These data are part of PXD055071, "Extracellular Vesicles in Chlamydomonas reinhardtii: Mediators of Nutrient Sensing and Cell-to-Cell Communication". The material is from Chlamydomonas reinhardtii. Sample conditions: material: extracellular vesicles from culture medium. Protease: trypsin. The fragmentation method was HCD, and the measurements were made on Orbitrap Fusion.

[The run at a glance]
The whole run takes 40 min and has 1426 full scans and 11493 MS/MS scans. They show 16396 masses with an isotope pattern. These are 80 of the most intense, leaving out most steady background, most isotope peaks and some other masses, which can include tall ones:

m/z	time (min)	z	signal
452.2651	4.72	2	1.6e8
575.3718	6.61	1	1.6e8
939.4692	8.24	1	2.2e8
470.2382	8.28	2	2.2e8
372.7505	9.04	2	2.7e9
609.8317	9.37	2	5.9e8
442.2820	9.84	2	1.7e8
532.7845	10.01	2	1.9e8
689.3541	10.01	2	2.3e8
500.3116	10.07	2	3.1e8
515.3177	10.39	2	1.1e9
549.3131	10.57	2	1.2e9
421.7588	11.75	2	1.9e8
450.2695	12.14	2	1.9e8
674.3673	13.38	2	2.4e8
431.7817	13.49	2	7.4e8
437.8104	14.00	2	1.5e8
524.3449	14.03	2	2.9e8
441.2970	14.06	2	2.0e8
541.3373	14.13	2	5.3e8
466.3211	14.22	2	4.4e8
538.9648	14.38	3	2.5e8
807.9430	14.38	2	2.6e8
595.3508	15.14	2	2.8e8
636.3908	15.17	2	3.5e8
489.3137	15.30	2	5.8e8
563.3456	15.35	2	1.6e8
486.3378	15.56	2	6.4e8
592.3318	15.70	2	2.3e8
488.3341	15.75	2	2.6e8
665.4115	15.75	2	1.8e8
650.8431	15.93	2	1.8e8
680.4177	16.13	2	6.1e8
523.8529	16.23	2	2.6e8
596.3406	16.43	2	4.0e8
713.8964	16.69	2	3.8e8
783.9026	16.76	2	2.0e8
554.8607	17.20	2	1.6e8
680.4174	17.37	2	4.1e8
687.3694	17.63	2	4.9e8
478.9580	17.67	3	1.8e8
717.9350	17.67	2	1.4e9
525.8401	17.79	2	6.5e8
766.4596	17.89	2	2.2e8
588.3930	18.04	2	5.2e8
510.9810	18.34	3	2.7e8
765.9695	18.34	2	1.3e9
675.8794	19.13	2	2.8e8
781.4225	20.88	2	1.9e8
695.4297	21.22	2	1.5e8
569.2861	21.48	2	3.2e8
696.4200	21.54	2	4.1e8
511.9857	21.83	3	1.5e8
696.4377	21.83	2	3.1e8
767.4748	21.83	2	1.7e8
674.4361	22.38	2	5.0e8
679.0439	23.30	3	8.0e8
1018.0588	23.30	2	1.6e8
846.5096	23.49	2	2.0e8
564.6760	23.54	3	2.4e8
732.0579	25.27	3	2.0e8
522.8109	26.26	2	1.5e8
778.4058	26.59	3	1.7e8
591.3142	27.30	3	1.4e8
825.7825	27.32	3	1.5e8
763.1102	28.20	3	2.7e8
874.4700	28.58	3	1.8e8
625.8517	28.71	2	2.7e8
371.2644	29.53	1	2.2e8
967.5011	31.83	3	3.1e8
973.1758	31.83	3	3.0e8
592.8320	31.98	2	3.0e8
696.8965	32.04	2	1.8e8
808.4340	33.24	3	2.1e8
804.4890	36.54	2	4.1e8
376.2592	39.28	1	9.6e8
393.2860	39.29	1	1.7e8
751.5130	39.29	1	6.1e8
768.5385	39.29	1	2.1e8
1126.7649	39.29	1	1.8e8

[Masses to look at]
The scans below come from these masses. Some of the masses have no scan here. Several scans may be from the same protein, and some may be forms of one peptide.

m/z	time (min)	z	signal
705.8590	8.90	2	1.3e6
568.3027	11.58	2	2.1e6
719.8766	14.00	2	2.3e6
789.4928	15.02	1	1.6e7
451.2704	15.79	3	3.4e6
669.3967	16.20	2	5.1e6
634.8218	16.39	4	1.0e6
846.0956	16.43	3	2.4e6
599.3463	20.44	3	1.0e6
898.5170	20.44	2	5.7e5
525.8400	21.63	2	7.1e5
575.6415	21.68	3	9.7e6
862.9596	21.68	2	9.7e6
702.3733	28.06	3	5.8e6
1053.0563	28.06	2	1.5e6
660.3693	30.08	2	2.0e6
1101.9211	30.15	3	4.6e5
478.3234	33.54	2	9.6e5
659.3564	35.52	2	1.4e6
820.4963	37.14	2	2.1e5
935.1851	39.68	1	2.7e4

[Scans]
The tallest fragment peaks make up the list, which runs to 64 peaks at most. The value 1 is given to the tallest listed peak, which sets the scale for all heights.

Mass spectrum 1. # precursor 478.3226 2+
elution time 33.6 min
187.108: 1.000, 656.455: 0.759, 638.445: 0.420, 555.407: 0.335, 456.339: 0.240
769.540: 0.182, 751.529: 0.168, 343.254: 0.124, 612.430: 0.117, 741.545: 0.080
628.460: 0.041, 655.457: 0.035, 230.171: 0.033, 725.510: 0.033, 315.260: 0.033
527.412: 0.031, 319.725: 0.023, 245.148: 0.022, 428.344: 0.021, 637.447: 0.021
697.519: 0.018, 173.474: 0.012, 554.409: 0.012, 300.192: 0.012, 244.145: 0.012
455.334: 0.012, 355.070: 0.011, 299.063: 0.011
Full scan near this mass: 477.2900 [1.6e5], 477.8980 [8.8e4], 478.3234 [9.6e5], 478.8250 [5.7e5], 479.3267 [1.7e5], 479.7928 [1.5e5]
Peak assignments: no assignments
Best candidate: not identified

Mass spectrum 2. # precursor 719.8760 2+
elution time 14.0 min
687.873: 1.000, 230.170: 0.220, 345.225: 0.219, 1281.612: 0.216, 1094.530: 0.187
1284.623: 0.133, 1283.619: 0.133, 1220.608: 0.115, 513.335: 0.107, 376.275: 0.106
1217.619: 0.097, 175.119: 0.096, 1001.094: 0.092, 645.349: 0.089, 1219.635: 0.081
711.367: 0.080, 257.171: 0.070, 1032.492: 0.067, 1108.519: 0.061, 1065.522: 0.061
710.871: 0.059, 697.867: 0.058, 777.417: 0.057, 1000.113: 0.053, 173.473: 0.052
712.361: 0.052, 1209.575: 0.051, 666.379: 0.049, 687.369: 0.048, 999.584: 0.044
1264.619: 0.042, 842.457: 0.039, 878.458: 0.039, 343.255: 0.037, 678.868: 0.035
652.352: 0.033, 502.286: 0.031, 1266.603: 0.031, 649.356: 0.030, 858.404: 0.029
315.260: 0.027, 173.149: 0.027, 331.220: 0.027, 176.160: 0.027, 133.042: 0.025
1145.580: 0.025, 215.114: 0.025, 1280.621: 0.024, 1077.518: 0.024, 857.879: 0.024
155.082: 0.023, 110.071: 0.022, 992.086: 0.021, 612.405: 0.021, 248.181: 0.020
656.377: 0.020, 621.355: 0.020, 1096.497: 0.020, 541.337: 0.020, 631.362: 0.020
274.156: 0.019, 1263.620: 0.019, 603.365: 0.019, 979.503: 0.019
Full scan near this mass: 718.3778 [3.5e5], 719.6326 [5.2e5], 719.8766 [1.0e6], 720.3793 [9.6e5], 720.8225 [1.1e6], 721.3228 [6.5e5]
Peak assignments: {"175.119": "y1", "215.114": "y2-NH3", "230.170": "whole tag", "331.220": "b1", "345.225": "y3", "502.286": "b3", "621.355": "a4", "649.356": "b4", "710.871": "parent-H2O++", "711.367": "parent-NH3++", "777.417": "b5", "878.458": "b6", "979.503": "b7", "1077.518": "b8-NH3", "1094.530": "b8", "1108.519": "y10", "1264.619": "b10"}
Best candidate: [TMT6plex]-TGNFQTTDLGR (98%)
From: Uncharacterized protein (CHLRE_17g744147v5, A0A2K3CS00)

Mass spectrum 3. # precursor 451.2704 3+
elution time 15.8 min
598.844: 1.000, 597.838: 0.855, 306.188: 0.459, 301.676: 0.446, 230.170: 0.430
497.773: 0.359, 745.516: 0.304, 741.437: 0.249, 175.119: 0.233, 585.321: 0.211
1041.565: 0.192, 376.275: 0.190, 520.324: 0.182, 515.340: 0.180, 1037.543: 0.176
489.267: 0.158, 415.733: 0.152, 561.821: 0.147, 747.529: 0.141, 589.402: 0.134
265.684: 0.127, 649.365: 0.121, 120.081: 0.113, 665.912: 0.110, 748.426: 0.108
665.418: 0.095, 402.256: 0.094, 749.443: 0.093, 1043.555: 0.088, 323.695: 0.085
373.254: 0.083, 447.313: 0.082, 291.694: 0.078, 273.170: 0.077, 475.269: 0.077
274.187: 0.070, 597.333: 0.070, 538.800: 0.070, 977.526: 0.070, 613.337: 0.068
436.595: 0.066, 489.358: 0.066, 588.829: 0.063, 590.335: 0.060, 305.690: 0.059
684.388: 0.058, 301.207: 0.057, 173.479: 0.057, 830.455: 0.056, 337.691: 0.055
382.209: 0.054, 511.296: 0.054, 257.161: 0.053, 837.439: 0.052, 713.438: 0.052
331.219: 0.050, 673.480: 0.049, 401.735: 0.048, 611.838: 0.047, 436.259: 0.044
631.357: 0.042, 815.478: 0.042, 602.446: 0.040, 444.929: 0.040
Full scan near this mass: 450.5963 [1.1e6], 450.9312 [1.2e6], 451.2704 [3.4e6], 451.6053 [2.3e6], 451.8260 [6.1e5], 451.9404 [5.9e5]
Peak assignments: {"120.081": "immonium F", "175.119": "y1", "230.170": "whole tag", "257.161": "y2-NH3", "274.187": "y2", "301.676": "b3++", "373.254": "y3", "415.733": "b5++", "489.267": "b6++", "520.324": "y4", "538.800": "b7++", "585.321": "b3-NH3", "631.357": "y5-H2O", "649.365": "y5", "684.388": "b4-NH3", "748.426": "y6", "830.455": "b5", "977.526": "b6"}
Best candidate: [TMT6plex]-RTDVEFVVR picked at isotope +2 (90%)
From: Subtilase-like serine protease (VLE, A9ZNH0)

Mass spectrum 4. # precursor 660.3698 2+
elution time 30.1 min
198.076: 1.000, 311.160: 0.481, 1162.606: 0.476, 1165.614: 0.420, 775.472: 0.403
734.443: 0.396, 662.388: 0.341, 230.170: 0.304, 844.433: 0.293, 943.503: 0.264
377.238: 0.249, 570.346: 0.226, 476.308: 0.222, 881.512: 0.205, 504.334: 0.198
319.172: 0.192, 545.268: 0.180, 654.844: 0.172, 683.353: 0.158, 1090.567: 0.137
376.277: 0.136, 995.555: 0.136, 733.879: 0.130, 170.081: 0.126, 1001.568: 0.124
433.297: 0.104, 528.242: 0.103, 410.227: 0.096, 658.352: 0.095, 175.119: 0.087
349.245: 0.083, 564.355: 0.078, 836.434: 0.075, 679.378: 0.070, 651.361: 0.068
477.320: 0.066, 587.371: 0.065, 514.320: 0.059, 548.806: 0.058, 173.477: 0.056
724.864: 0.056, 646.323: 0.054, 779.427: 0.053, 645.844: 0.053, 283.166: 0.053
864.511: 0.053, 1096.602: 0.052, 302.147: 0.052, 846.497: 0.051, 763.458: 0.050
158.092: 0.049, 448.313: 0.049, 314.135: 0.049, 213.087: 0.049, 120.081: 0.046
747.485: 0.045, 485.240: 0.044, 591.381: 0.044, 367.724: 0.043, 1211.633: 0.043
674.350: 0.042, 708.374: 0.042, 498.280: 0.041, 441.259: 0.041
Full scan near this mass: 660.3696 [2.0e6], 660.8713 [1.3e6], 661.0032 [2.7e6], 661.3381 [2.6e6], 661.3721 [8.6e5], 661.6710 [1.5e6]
Peak assignments: {"120.081": "immonium F", "158.092": "y1-NH3", "175.119": "y1", "230.170": "whole tag", "302.147": "y3-NH3", "314.135": "int(PES)", "319.172": "y3", "349.245": "a1", "377.238": "b1", "448.313": "a2", "476.308": "b2", "528.242": "y5-NH3", "545.268": "y5", "651.361": "parent-H2O++", "658.352": "y6", "662.388": "b3", "775.472": "b4", "844.433": "y7", "943.503": "y8", "1001.568": "b6"}
Best candidate: [TMT6plex]-FVWLPESGR (90%)
From: Fibrocystin-L (CHLRE_10g436800v5, A0A2K3DA82)

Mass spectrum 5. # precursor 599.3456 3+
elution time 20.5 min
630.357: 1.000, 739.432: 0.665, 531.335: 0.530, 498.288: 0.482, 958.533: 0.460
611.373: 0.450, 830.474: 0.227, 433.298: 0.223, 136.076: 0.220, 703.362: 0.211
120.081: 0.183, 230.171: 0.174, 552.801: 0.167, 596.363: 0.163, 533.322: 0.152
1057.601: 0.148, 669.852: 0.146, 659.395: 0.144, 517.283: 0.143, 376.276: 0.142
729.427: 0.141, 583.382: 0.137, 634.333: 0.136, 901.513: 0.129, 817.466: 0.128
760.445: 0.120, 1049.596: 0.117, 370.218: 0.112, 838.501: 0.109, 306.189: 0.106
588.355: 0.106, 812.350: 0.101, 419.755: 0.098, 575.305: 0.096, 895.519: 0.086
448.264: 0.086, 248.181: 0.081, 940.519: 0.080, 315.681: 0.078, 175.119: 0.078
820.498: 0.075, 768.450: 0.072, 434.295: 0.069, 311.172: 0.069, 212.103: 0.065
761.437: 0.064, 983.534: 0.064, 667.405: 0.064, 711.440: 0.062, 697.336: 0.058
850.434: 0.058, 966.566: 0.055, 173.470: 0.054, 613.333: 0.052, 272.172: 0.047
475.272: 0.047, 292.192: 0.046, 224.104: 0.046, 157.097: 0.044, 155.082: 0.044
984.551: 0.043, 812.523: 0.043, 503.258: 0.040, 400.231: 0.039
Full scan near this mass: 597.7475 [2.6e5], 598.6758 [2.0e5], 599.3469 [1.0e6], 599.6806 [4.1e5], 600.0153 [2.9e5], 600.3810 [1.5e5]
Peak assignments: {"155.082": "int(PG)", "157.097": "int(VG)", "175.119": "y1", "212.103": "int(PGG)", "230.171": "whole tag", "315.681": "y6++", "498.288": "b4", "611.373": "b5", "613.333": "y6-NH3", "630.357": "y6", "711.440": "a6", "729.427": "y7", "739.432": "b6", "830.474": "y8", "838.501": "b7", "895.519": "b8", "901.513": "y9", "940.519": "y10-H2O", "958.533": "y10", "966.566": "b9", "1049.596": "b10-H2O", "1057.601": "y11"}
Best candidate: [TMT6plex]-GPGGIQVGATVPSTVAR (99%)
From: Fibrocystin-L (CHLRE_10g436800v5, A0A2K3DA82)

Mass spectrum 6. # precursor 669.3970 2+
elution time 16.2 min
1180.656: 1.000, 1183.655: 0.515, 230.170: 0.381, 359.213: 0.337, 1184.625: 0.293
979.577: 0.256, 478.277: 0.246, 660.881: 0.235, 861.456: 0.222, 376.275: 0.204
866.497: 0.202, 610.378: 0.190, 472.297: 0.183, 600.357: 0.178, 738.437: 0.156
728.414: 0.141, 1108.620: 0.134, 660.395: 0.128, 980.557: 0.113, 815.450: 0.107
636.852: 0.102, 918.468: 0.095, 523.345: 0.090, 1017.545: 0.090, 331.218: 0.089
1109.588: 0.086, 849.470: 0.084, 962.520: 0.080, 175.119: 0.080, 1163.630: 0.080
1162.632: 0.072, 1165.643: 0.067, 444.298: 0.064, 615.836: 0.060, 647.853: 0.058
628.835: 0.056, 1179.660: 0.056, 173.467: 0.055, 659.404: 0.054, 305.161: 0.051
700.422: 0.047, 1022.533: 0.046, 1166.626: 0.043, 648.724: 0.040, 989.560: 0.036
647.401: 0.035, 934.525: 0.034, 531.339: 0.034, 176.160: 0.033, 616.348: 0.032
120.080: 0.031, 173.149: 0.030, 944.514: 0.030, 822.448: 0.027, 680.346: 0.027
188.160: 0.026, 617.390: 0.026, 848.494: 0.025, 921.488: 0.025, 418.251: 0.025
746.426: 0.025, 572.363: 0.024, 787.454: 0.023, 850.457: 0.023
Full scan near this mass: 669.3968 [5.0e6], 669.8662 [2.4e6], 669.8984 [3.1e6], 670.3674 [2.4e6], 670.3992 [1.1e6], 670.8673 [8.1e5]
Peak assignments: {"120.080": "immonium F", "230.170": "whole tag", "331.218": "a1", "359.213": "b1", "376.275": "y1", "444.298": "a2", "472.297": "b2", "523.345": "y2", "572.363": "a3", "600.357": "b3", "610.378": "y3", "660.395": "parent-H2O++", "660.881": "parent-NH3++", "700.422": "a4", "728.414": "b4", "738.437": "y4", "787.454": "a5", "815.450": "b5", "848.494": "y5-H2O", "849.470": "y5-NH3", "866.497": "y5", "934.525": "a6", "944.514": "b6-H2O", "962.520": "b6", "979.577": "y6"}
Best candidate: [TMT6plex]-EIQQSFK[TMT6plex] (95%)
From: Uncharacterized protein (CHLRE_12g507450v5, A8IK60)
Looks chimeric with: [TMT6plex]-STLQSDGVFR, charge 2, m/z 669.87; its peaks: y1 175.119, b2 418.251, y4 478.277, b3 531.339, b5 746.426, b6 861.456, b8 1017.545, y9 1022.533

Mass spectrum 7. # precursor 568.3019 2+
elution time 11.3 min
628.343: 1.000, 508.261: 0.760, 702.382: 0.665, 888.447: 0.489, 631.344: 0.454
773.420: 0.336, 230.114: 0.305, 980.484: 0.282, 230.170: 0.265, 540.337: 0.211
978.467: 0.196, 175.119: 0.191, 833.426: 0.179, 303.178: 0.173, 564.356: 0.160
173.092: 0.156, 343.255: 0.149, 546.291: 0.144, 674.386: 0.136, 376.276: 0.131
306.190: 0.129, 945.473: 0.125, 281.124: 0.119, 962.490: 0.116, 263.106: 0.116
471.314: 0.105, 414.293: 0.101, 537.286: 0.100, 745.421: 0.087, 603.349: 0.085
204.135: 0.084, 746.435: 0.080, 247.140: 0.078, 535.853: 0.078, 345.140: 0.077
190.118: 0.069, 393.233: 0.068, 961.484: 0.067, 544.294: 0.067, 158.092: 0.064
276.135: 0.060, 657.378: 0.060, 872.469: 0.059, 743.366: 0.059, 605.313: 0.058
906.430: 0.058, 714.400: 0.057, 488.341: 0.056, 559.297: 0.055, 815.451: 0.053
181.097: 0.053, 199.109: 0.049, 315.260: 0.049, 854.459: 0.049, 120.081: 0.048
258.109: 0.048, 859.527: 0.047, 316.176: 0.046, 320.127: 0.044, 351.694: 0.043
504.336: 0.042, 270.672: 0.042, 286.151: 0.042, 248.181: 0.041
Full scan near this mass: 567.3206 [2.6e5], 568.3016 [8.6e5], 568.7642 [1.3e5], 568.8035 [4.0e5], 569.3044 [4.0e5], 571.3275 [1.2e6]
Peak assignments: {"158.092": "y1-NH3", "175.119": "y1", "230.170": "whole tag", "258.109": "int(EGA)", "286.151": "y3-NH3", "303.178": "y3", "393.233": "b1", "508.261": "b2", "559.297": "parent-H2O++", "605.313": "b3", "628.343": "y6", "743.366": "y7", "833.426": "b5", "961.484": "b7"}
Best candidate: [TMT6plex]-YDPVEGAR (90%)
From: TRP-like ion channel (CHLRE_10g452950v5, Q0Z852)

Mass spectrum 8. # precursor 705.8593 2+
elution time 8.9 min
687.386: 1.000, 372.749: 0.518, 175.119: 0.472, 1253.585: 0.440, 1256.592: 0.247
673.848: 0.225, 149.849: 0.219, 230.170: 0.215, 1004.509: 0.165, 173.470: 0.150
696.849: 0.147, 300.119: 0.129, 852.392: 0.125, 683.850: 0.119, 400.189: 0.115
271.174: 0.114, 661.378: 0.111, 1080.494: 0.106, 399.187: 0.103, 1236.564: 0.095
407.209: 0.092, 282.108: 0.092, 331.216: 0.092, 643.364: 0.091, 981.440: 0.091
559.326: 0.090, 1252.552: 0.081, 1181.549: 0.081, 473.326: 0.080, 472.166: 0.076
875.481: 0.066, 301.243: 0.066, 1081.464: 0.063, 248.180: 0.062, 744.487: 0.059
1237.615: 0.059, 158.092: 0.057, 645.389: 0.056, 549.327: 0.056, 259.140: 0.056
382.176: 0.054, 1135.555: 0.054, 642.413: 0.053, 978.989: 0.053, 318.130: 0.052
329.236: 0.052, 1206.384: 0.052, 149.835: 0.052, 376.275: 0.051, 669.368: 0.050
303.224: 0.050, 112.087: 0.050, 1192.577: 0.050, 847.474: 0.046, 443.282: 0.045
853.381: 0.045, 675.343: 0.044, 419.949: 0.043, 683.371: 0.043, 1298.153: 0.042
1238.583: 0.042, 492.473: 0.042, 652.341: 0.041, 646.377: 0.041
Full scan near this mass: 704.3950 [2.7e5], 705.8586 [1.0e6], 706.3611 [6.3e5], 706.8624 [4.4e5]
Peak assignments: {"112.087": "immonium R-NH3", "158.092": "y1-NH3", "175.119": "y1", "230.170": "whole tag", "259.140": "y2-NH3", "300.119": "int(EST-H2O)", "303.224": "a1", "318.130": "int(EST)", "331.216": "b1", "407.209": "y3", "559.326": "b3", "696.849": "parent-H2O++", "847.474": "a6", "852.392": "y7", "875.481": "b6", "981.440": "y8", "1004.509": "b7", "1080.494": "y9", "1135.555": "b8"}
Best candidate: [TMT6plex]-TVESTQEMTR (99%)
From: Uncharacterized protein (CHLRE_17g744147v5, A0A2K3CS00)

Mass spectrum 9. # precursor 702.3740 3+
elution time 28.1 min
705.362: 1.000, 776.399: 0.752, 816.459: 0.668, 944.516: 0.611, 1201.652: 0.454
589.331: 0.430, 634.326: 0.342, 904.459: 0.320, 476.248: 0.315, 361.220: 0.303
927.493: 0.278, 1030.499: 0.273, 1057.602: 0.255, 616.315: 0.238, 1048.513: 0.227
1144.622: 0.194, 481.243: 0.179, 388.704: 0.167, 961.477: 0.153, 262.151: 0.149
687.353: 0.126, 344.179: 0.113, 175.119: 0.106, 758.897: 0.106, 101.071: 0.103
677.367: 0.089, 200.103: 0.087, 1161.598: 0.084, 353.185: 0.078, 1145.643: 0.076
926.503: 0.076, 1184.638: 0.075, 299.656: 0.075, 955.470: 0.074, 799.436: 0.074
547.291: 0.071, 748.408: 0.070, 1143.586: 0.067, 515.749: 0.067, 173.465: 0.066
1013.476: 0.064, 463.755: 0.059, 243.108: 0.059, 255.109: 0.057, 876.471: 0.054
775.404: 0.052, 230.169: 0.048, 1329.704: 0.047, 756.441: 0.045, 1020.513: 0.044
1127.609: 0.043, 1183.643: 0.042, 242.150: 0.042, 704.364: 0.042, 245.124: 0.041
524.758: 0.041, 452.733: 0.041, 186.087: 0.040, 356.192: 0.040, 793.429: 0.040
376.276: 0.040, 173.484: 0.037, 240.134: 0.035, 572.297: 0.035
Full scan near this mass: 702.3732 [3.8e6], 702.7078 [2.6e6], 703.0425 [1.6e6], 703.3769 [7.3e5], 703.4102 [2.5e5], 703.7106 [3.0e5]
Peak assignments: {"101.071": "immonium Q", "175.119": "y1", "186.087": "int(QG)", "200.103": "int(AQ)", "230.169": "whole tag", "242.150": "int(LQ)", "243.108": "int(QN)", "245.124": "y2-NH3", "262.151": "y2", "356.192": "int(LQN)", "361.220": "y3", "463.755": "y8-H2O++", "476.248": "y4", "547.291": "b3", "589.331": "y5", "616.315": "b4-H2O", "634.326": "b4", "677.367": "a5", "687.353": "b5-H2O", "705.362": "b5", "748.408": "a6", "776.399": "b6", "799.436": "y7-NH3", "816.459": "y7", "904.459": "b7", "926.503": "y8-H2O", "927.493": "y8-NH3", "944.516": "y8", "961.477": "b8", "1020.513": "a9", "1030.499": "b9-H2O", "1048.513": "b9", "1057.602": "y9", "1127.609": "y10-NH3", "1143.586": "b10-H2O", "1161.598": "b10", "1183.643": "y11-H2O", "1184.638": "y11-NH3", "1201.652": "y11", "1329.704": "y12"}
Best candidate: [TMT6plex]-DTTSAAQGSLQNLLDVSR (99%)
From: PKD/REJ-like domain-containing protein (CHLRE_14g625600v5, A0A2K3CYA4)

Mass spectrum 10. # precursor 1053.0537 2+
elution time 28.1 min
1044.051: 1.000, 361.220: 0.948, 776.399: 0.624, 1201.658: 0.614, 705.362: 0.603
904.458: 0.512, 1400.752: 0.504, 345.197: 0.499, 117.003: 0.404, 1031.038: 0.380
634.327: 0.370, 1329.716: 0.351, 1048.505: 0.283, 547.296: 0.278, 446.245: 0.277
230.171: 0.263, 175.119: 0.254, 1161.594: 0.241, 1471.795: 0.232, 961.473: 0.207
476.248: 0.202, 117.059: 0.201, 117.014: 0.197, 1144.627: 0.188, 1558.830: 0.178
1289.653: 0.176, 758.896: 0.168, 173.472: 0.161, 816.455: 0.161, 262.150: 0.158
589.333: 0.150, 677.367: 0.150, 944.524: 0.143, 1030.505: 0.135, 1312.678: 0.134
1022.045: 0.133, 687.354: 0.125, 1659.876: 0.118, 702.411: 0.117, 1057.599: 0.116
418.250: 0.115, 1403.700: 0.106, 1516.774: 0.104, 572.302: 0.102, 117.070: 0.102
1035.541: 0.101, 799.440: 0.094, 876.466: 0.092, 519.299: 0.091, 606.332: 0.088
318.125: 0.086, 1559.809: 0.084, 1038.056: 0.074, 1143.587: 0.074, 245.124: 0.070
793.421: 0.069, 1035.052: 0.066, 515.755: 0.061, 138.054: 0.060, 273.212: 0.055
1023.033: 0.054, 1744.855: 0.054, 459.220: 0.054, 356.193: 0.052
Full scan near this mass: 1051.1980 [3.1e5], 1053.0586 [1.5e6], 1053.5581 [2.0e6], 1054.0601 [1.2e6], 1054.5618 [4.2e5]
Same neutral mass as scan 9, at another charge and at about the same time. Recurring here: that scan's y3, y4, y5, y7, y8, y9, y11 and y12.
Peak assignments: {"175.119": "y1", "230.171": "whole tag", "245.124": "y2-NH3", "262.150": "y2", "345.197": "b1", "356.193": "int(LQN)", "361.220": "y3", "418.250": "a2", "446.245": "b2", "459.220": "y4-NH3", "476.248": "y4", "519.299": "a3", "547.296": "b3", "572.302": "y5-NH3", "589.333": "y5", "606.332": "a4", "634.327": "b4", "677.367": "a5", "687.354": "b5-H2O", "702.411": "y6", "705.362": "b5", "776.399": "b6", "799.440": "y7-NH3", "816.455": "y7", "876.466": "a7", "904.458": "b7", "944.524": "y8", "961.473": "b8", "1030.505": "b9-H2O", "1044.051": "parent-H2O++", "1048.505": "b9", "1057.599": "y9", "1143.587": "b10-H2O", "1144.627": "y10", "1161.594": "b10", "1201.658": "y11", "1289.653": "b11", "1312.678": "y12-NH3", "1329.716": "y12", "1400.752": "y13", "1403.700": "b12", "1471.795": "y14", "1516.774": "b13", "1558.830": "y15", "1659.876": "y16"}
Best candidate: [TMT6plex]-DTTSAAQGSLQNLLDVSR (99%)
From: PKD/REJ-like domain-containing protein (CHLRE_14g625600v5, A0A2K3CYA4)

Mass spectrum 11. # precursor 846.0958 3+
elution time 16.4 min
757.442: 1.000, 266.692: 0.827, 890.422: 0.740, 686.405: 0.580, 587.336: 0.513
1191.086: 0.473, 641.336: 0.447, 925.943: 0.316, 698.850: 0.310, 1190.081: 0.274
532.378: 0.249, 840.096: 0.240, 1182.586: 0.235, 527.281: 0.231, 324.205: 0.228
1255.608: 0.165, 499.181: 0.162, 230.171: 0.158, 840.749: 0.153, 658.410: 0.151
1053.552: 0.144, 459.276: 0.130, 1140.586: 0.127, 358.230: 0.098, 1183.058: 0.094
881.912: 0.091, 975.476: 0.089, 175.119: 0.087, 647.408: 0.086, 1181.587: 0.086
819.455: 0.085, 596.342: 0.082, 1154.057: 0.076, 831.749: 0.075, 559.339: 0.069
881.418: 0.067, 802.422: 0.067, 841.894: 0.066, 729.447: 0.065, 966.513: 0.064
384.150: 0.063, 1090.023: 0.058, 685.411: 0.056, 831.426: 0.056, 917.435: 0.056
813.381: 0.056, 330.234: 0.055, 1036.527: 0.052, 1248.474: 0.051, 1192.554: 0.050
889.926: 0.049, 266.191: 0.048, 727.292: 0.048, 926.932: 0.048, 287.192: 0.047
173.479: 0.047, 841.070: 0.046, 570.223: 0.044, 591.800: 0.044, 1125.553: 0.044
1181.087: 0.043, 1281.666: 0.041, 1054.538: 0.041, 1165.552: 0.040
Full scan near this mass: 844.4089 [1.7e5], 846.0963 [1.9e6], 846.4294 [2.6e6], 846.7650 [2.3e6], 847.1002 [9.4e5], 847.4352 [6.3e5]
Peak assignments: {"175.119": "y1", "230.171": "whole tag", "266.692": "y2++", "287.192": "b1", "324.205": "y3++", "330.234": "a2", "358.230": "b2", "384.150": "int(PGGGD)", "459.276": "b3", "499.181": "int(PGGGDD)", "527.281": "y7++", "532.378": "y2", "559.339": "a4", "587.336": "b4", "591.800": "y8++", "641.336": "y9++", "647.408": "y3", "658.410": "a5", "686.405": "b5", "698.850": "y10++", "729.447": "a6", "757.442": "b6", "802.422": "y5-NH3", "813.381": "y13++", "819.455": "y5", "840.096": "parent-H2O+++", "841.894": "y14++", "881.418": "y15-H2O++", "881.912": "y15-NH3++", "890.422": "y15++", "917.435": "y16-NH3++", "925.943": "y16++", "966.513": "y6", "975.476": "y17++", "1036.527": "y7-NH3", "1053.552": "y7", "1090.023": "y19++", "1125.553": "y20++", "1140.586": "b11", "1181.587": "b20++", "1182.586": "y8", "1255.608": "b12", "1281.666": "y9"}
Best candidate: [TMT6plex]-GATQVAPGGGDDVESFGDDK[TMT6plex]R (99%)
From: Subtilase-like serine protease (VLE, A9ZNH0)

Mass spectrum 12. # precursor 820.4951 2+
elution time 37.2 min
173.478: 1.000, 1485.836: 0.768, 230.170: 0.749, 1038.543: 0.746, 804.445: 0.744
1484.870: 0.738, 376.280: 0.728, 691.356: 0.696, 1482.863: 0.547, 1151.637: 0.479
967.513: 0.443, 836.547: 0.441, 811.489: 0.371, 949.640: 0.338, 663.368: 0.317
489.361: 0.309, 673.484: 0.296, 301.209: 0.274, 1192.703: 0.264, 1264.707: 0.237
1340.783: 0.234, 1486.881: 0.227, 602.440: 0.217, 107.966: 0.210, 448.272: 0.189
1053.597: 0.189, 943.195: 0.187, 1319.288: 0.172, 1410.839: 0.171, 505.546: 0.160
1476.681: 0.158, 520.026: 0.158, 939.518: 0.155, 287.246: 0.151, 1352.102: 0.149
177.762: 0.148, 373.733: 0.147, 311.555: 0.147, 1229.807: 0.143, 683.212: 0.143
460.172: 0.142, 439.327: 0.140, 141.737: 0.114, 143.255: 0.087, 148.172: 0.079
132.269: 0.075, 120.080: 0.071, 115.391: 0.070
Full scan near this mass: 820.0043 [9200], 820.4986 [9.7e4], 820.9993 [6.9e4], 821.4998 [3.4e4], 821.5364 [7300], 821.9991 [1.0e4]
Peak assignments: {"120.080": "immonium F", "230.170": "whole tag", "301.209": "b1", "376.280": "y1", "448.272": "b2", "489.361": "y2", "602.440": "y3", "663.368": "a4", "673.484": "y4", "691.356": "b4", "804.445": "b5", "811.489": "parent-H2O++", "836.547": "y5", "939.518": "a6", "949.640": "y6", "967.513": "b6", "1038.543": "b7", "1151.637": "b8", "1192.703": "y8", "1264.707": "b9"}
Best candidate: [TMT6plex]-AFNELYALLK[TMT6plex] (99%)
From: non-specific serine/threonine protein kinase (CHLRE_05g232750v5, Q6UPR2)

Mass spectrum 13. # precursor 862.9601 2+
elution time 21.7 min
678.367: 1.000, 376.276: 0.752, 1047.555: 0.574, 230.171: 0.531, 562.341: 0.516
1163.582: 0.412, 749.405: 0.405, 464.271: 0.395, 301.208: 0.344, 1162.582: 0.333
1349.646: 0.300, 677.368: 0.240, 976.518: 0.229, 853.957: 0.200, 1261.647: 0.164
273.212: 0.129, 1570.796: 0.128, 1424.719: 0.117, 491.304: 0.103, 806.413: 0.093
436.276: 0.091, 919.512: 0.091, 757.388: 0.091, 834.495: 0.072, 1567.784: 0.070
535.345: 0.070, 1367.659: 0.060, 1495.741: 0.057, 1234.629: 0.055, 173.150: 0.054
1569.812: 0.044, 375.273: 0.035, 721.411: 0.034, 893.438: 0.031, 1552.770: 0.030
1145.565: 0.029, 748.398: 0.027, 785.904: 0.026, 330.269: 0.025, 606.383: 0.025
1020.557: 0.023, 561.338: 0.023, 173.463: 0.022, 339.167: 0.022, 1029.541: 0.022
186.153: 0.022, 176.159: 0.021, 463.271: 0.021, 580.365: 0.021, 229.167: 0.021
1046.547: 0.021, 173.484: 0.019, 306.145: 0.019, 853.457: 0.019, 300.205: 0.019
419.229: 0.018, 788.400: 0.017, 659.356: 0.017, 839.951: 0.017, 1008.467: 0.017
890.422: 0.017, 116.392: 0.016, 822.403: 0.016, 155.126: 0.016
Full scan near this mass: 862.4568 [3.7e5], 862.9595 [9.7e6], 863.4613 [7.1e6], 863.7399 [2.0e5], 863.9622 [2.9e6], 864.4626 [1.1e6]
Peak assignments: {"230.171": "whole tag", "273.212": "a1", "301.208": "b1", "376.276": "y1", "436.276": "a2", "464.271": "b2", "491.304": "y2", "535.345": "a3", "562.341": "y3", "659.356": "y4-H2O", "677.368": "y4", "678.367": "b4", "721.411": "a5", "749.405": "b5", "788.400": "y5-H2O", "806.413": "y5", "853.957": "parent-H2O++", "919.512": "b7", "976.518": "y7", "1029.541": "y8-H2O", "1047.555": "y8", "1145.565": "b9-H2O", "1162.582": "y9", "1163.582": "b9", "1234.629": "b10", "1261.647": "y10", "1349.646": "b11", "1424.719": "y11"}
Best candidate: [TMT6plex]-AYVDALGEDADK[TMT6plex] (99%)
From: Uncharacterized protein (CHLRE_13g562850v5, A8HR79)

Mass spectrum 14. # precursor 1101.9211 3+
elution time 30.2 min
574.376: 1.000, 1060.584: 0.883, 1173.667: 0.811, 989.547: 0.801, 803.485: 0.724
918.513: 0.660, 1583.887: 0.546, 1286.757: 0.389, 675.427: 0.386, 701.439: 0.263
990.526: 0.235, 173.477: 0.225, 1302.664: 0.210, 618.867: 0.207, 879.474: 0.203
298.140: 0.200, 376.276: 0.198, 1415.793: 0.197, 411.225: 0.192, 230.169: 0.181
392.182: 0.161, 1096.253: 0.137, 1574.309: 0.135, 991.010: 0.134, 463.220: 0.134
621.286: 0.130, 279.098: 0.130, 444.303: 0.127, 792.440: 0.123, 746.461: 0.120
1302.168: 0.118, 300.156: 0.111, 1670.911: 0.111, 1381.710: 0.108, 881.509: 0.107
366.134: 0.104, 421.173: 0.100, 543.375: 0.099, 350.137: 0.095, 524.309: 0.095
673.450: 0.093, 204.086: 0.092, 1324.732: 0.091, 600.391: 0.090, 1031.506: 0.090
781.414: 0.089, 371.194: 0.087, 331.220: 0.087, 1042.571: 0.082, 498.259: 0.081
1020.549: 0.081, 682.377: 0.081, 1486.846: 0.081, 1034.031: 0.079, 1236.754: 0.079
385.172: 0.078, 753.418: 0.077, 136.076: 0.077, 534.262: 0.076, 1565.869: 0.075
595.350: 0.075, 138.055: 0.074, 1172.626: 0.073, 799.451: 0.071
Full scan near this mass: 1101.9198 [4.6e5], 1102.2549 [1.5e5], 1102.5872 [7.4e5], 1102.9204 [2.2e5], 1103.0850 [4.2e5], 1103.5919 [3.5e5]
Peak assignments: {"136.076": "immonium Y", "230.169": "whole tag", "331.220": "b1", "376.276": "y1", "444.303": "b2", "543.375": "b3", "600.391": "b4", "618.867": "y6++", "673.450": "a5", "701.439": "b5", "879.474": "y5", "990.526": "y12++", "1034.031": "y13++", "1096.253": "parent-NH3+++", "1236.754": "y6", "1302.168": "y17++", "1302.664": "y17++ isotope", "1324.732": "b10"}
Best candidate: [TMT6plex]-TIVGTPYYLSPELC[Carbamidomethyl]EDK[TMT6plex]PYNEK[TMT6plex] (90%)
From: non-specific serine/threonine protein kinase (CHLRE_05g232750v5, Q6UPR2)

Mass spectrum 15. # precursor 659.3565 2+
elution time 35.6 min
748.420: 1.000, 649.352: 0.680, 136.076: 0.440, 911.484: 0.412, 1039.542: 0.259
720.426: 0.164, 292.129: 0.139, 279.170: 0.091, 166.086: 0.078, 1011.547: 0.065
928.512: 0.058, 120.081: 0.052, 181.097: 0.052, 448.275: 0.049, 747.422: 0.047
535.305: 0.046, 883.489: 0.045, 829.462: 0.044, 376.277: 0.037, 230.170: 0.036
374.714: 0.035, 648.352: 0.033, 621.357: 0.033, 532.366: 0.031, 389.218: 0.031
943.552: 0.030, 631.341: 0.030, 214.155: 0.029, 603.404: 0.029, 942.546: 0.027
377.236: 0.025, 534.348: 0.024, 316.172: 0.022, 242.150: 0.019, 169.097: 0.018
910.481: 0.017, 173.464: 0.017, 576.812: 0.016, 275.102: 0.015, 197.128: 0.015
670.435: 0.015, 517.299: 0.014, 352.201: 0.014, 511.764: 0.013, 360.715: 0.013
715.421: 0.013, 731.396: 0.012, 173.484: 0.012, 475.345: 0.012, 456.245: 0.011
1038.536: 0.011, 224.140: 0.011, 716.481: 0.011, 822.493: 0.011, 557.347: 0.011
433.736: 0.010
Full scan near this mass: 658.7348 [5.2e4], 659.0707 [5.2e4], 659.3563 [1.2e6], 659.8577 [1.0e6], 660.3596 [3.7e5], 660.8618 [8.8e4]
Peak assignments: {"120.081": "immonium F", "136.076": "immonium Y", "166.086": "y1", "214.155": "int(QL-CO)", "230.170": "whole tag", "242.150": "int(QL)", "279.170": "y2", "292.129": "int(YQ)", "377.236": "b1", "389.218": "y3-H2O", "448.275": "b2", "517.299": "b3-H2O", "535.305": "b3", "621.357": "a4", "631.341": "b4-H2O", "649.352": "b4", "720.426": "a5", "731.396": "b5-NH3", "748.420": "b5", "883.489": "a6", "911.484": "b6", "1011.547": "a7", "1039.542": "b7"}
Best candidate: [TMT6plex]-FASNVYQLF (99%)
From: Subtilase-like serine protease (VLE, A9ZNH0)

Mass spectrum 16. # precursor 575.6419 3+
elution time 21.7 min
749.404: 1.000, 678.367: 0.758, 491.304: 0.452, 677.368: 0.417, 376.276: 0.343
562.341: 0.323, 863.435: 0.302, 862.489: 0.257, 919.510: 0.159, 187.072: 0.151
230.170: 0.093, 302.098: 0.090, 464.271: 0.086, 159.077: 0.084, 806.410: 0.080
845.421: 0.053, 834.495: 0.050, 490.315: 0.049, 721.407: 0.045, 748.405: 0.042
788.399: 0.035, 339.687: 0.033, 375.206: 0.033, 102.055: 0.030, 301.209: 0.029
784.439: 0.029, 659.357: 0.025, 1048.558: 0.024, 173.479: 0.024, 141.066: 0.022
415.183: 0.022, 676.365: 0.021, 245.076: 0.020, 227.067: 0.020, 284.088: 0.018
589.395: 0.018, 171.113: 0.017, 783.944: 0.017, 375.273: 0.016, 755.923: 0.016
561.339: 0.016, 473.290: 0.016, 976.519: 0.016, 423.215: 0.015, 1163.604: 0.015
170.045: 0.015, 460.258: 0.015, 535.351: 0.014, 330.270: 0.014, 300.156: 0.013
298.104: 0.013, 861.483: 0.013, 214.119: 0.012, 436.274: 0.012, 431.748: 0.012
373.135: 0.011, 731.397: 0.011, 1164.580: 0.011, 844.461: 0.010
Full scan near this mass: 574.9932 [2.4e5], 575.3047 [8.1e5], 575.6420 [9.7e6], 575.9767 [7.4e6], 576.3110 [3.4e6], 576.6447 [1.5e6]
Same neutral mass as scan 13, in a different charge state and at about the same time. Recurring here: that scan's b5, b7, y1, y2, y3, y4, y5 and y7.
Peak assignments: {"102.055": "immonium E", "159.077": "int(DA-CO)", "171.113": "int(LG)", "187.072": "int(DA)", "227.067": "int(ED-H2O)", "230.170": "whole tag", "245.076": "int(ED)", "284.088": "int(GED-H2O)", "300.156": "int(DAL)", "301.209": "b1", "302.098": "int(GED)", "373.135": "int(GEDA)", "376.276": "y1", "415.183": "int(LGED)", "423.215": "y6-H2O++", "436.274": "a2", "464.271": "b2", "473.290": "y2-H2O", "491.304": "y2", "535.351": "a3", "562.341": "y3", "659.357": "y4-H2O", "677.368": "y4", "678.367": "b4", "721.407": "a5", "731.397": "b5-H2O", "749.404": "b5", "788.399": "y5-H2O", "806.410": "y5", "834.495": "a6", "845.421": "y6-H2O", "862.489": "b6", "863.435": "y6", "919.510": "b7", "976.519": "y7", "1048.558": "b8"}
Best candidate: [TMT6plex]-AYVDALGEDADK[TMT6plex] (99%)
From: Uncharacterized protein (CHLRE_13g562850v5, A8HR79)

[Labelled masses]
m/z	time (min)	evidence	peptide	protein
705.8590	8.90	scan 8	[TMT6plex]-TVESTQEMTR	Uncharacterized protein (A0A2K3CS00)
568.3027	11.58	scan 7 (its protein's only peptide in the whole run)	[TMT6plex]-YDPVEGAR	TRP-like ion channel (Q0Z852) (rests on one peptide)
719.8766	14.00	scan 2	[TMT6plex]-TGNFQTTDLGR	Uncharacterized protein (A0A2K3CS00)
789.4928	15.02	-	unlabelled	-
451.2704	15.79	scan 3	[TMT6plex]-RTDVEFVVR picked at isotope +2	VLE
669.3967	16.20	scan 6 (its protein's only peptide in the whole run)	[TMT6plex]-EIQQSFK[TMT6plex]	Uncharacterized protein (A8IK60) (rests on one peptide)
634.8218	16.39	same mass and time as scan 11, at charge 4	[TMT6plex]-GATQVAPGGGDDVESFGDDK[TMT6plex]R	VLE
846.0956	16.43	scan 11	[TMT6plex]-GATQVAPGGGDDVESFGDDK[TMT6plex]R	VLE
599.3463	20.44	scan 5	[TMT6plex]-GPGGIQVGATVPSTVAR	Fibrocystin-L (A0A2K3DA82)
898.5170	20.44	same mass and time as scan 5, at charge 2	[TMT6plex]-GPGGIQVGATVPSTVAR	Fibrocystin-L (A0A2K3DA82)
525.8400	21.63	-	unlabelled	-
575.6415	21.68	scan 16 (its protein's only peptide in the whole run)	[TMT6plex]-AYVDALGEDADK[TMT6plex]	Uncharacterized protein (A8HR79) (rests on one peptide)
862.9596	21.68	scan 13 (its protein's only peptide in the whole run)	[TMT6plex]-AYVDALGEDADK[TMT6plex]	Uncharacterized protein (A8HR79) (rests on one peptide)
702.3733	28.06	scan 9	[TMT6plex]-DTTSAAQGSLQNLLDVSR	PKD/REJ-like domain-containing protein (A0A2K3CYA4)
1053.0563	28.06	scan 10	[TMT6plex]-DTTSAAQGSLQNLLDVSR	PKD/REJ-like domain-containing protein (A0A2K3CYA4)
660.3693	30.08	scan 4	[TMT6plex]-FVWLPESGR	Fibrocystin-L (A0A2K3DA82)
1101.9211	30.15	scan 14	[TMT6plex]-TIVGTPYYLSPELC[Carbamidomethyl]EDK[TMT6plex]PYNEK[TMT6plex]	non-specific serine/threonine protein kinase (Q6UPR2)
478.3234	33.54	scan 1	unlabelled	-
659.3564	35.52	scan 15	[TMT6plex]-FASNVYQLF	VLE
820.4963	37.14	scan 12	[TMT6plex]-AFNELYALLK[TMT6plex]	non-specific serine/threonine protein kinase (Q6UPR2)
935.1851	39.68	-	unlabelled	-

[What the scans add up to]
- Scans 2 and 8: 2 peptides of Uncharacterized protein (CHLRE_17g744147v5, A0A2K3CS00). These scans cover residues 654-663 and 992-1002 of its 2168 residues.
- Scans 3, 11 and 15: 3 peptides of Subtilase-like serine protease (VLE, A9ZNH0). These scans cover residues 6-26, 138-146 and 1048-1056 of its 1117 residues.
- Scans 4 and 5: 2 peptides of Fibrocystin-L (CHLRE_10g436800v5, A0A2K3DA82). These scans cover residues 503-519 and 4097-4105 of its 5102 residues.
- Scans 12 and 14: 2 peptides of non-specific serine/threonine protein kinase (CHLRE_05g232750v5, Q6UPR2). These scans cover residues 166-187 and 472-481 of its 525 residues.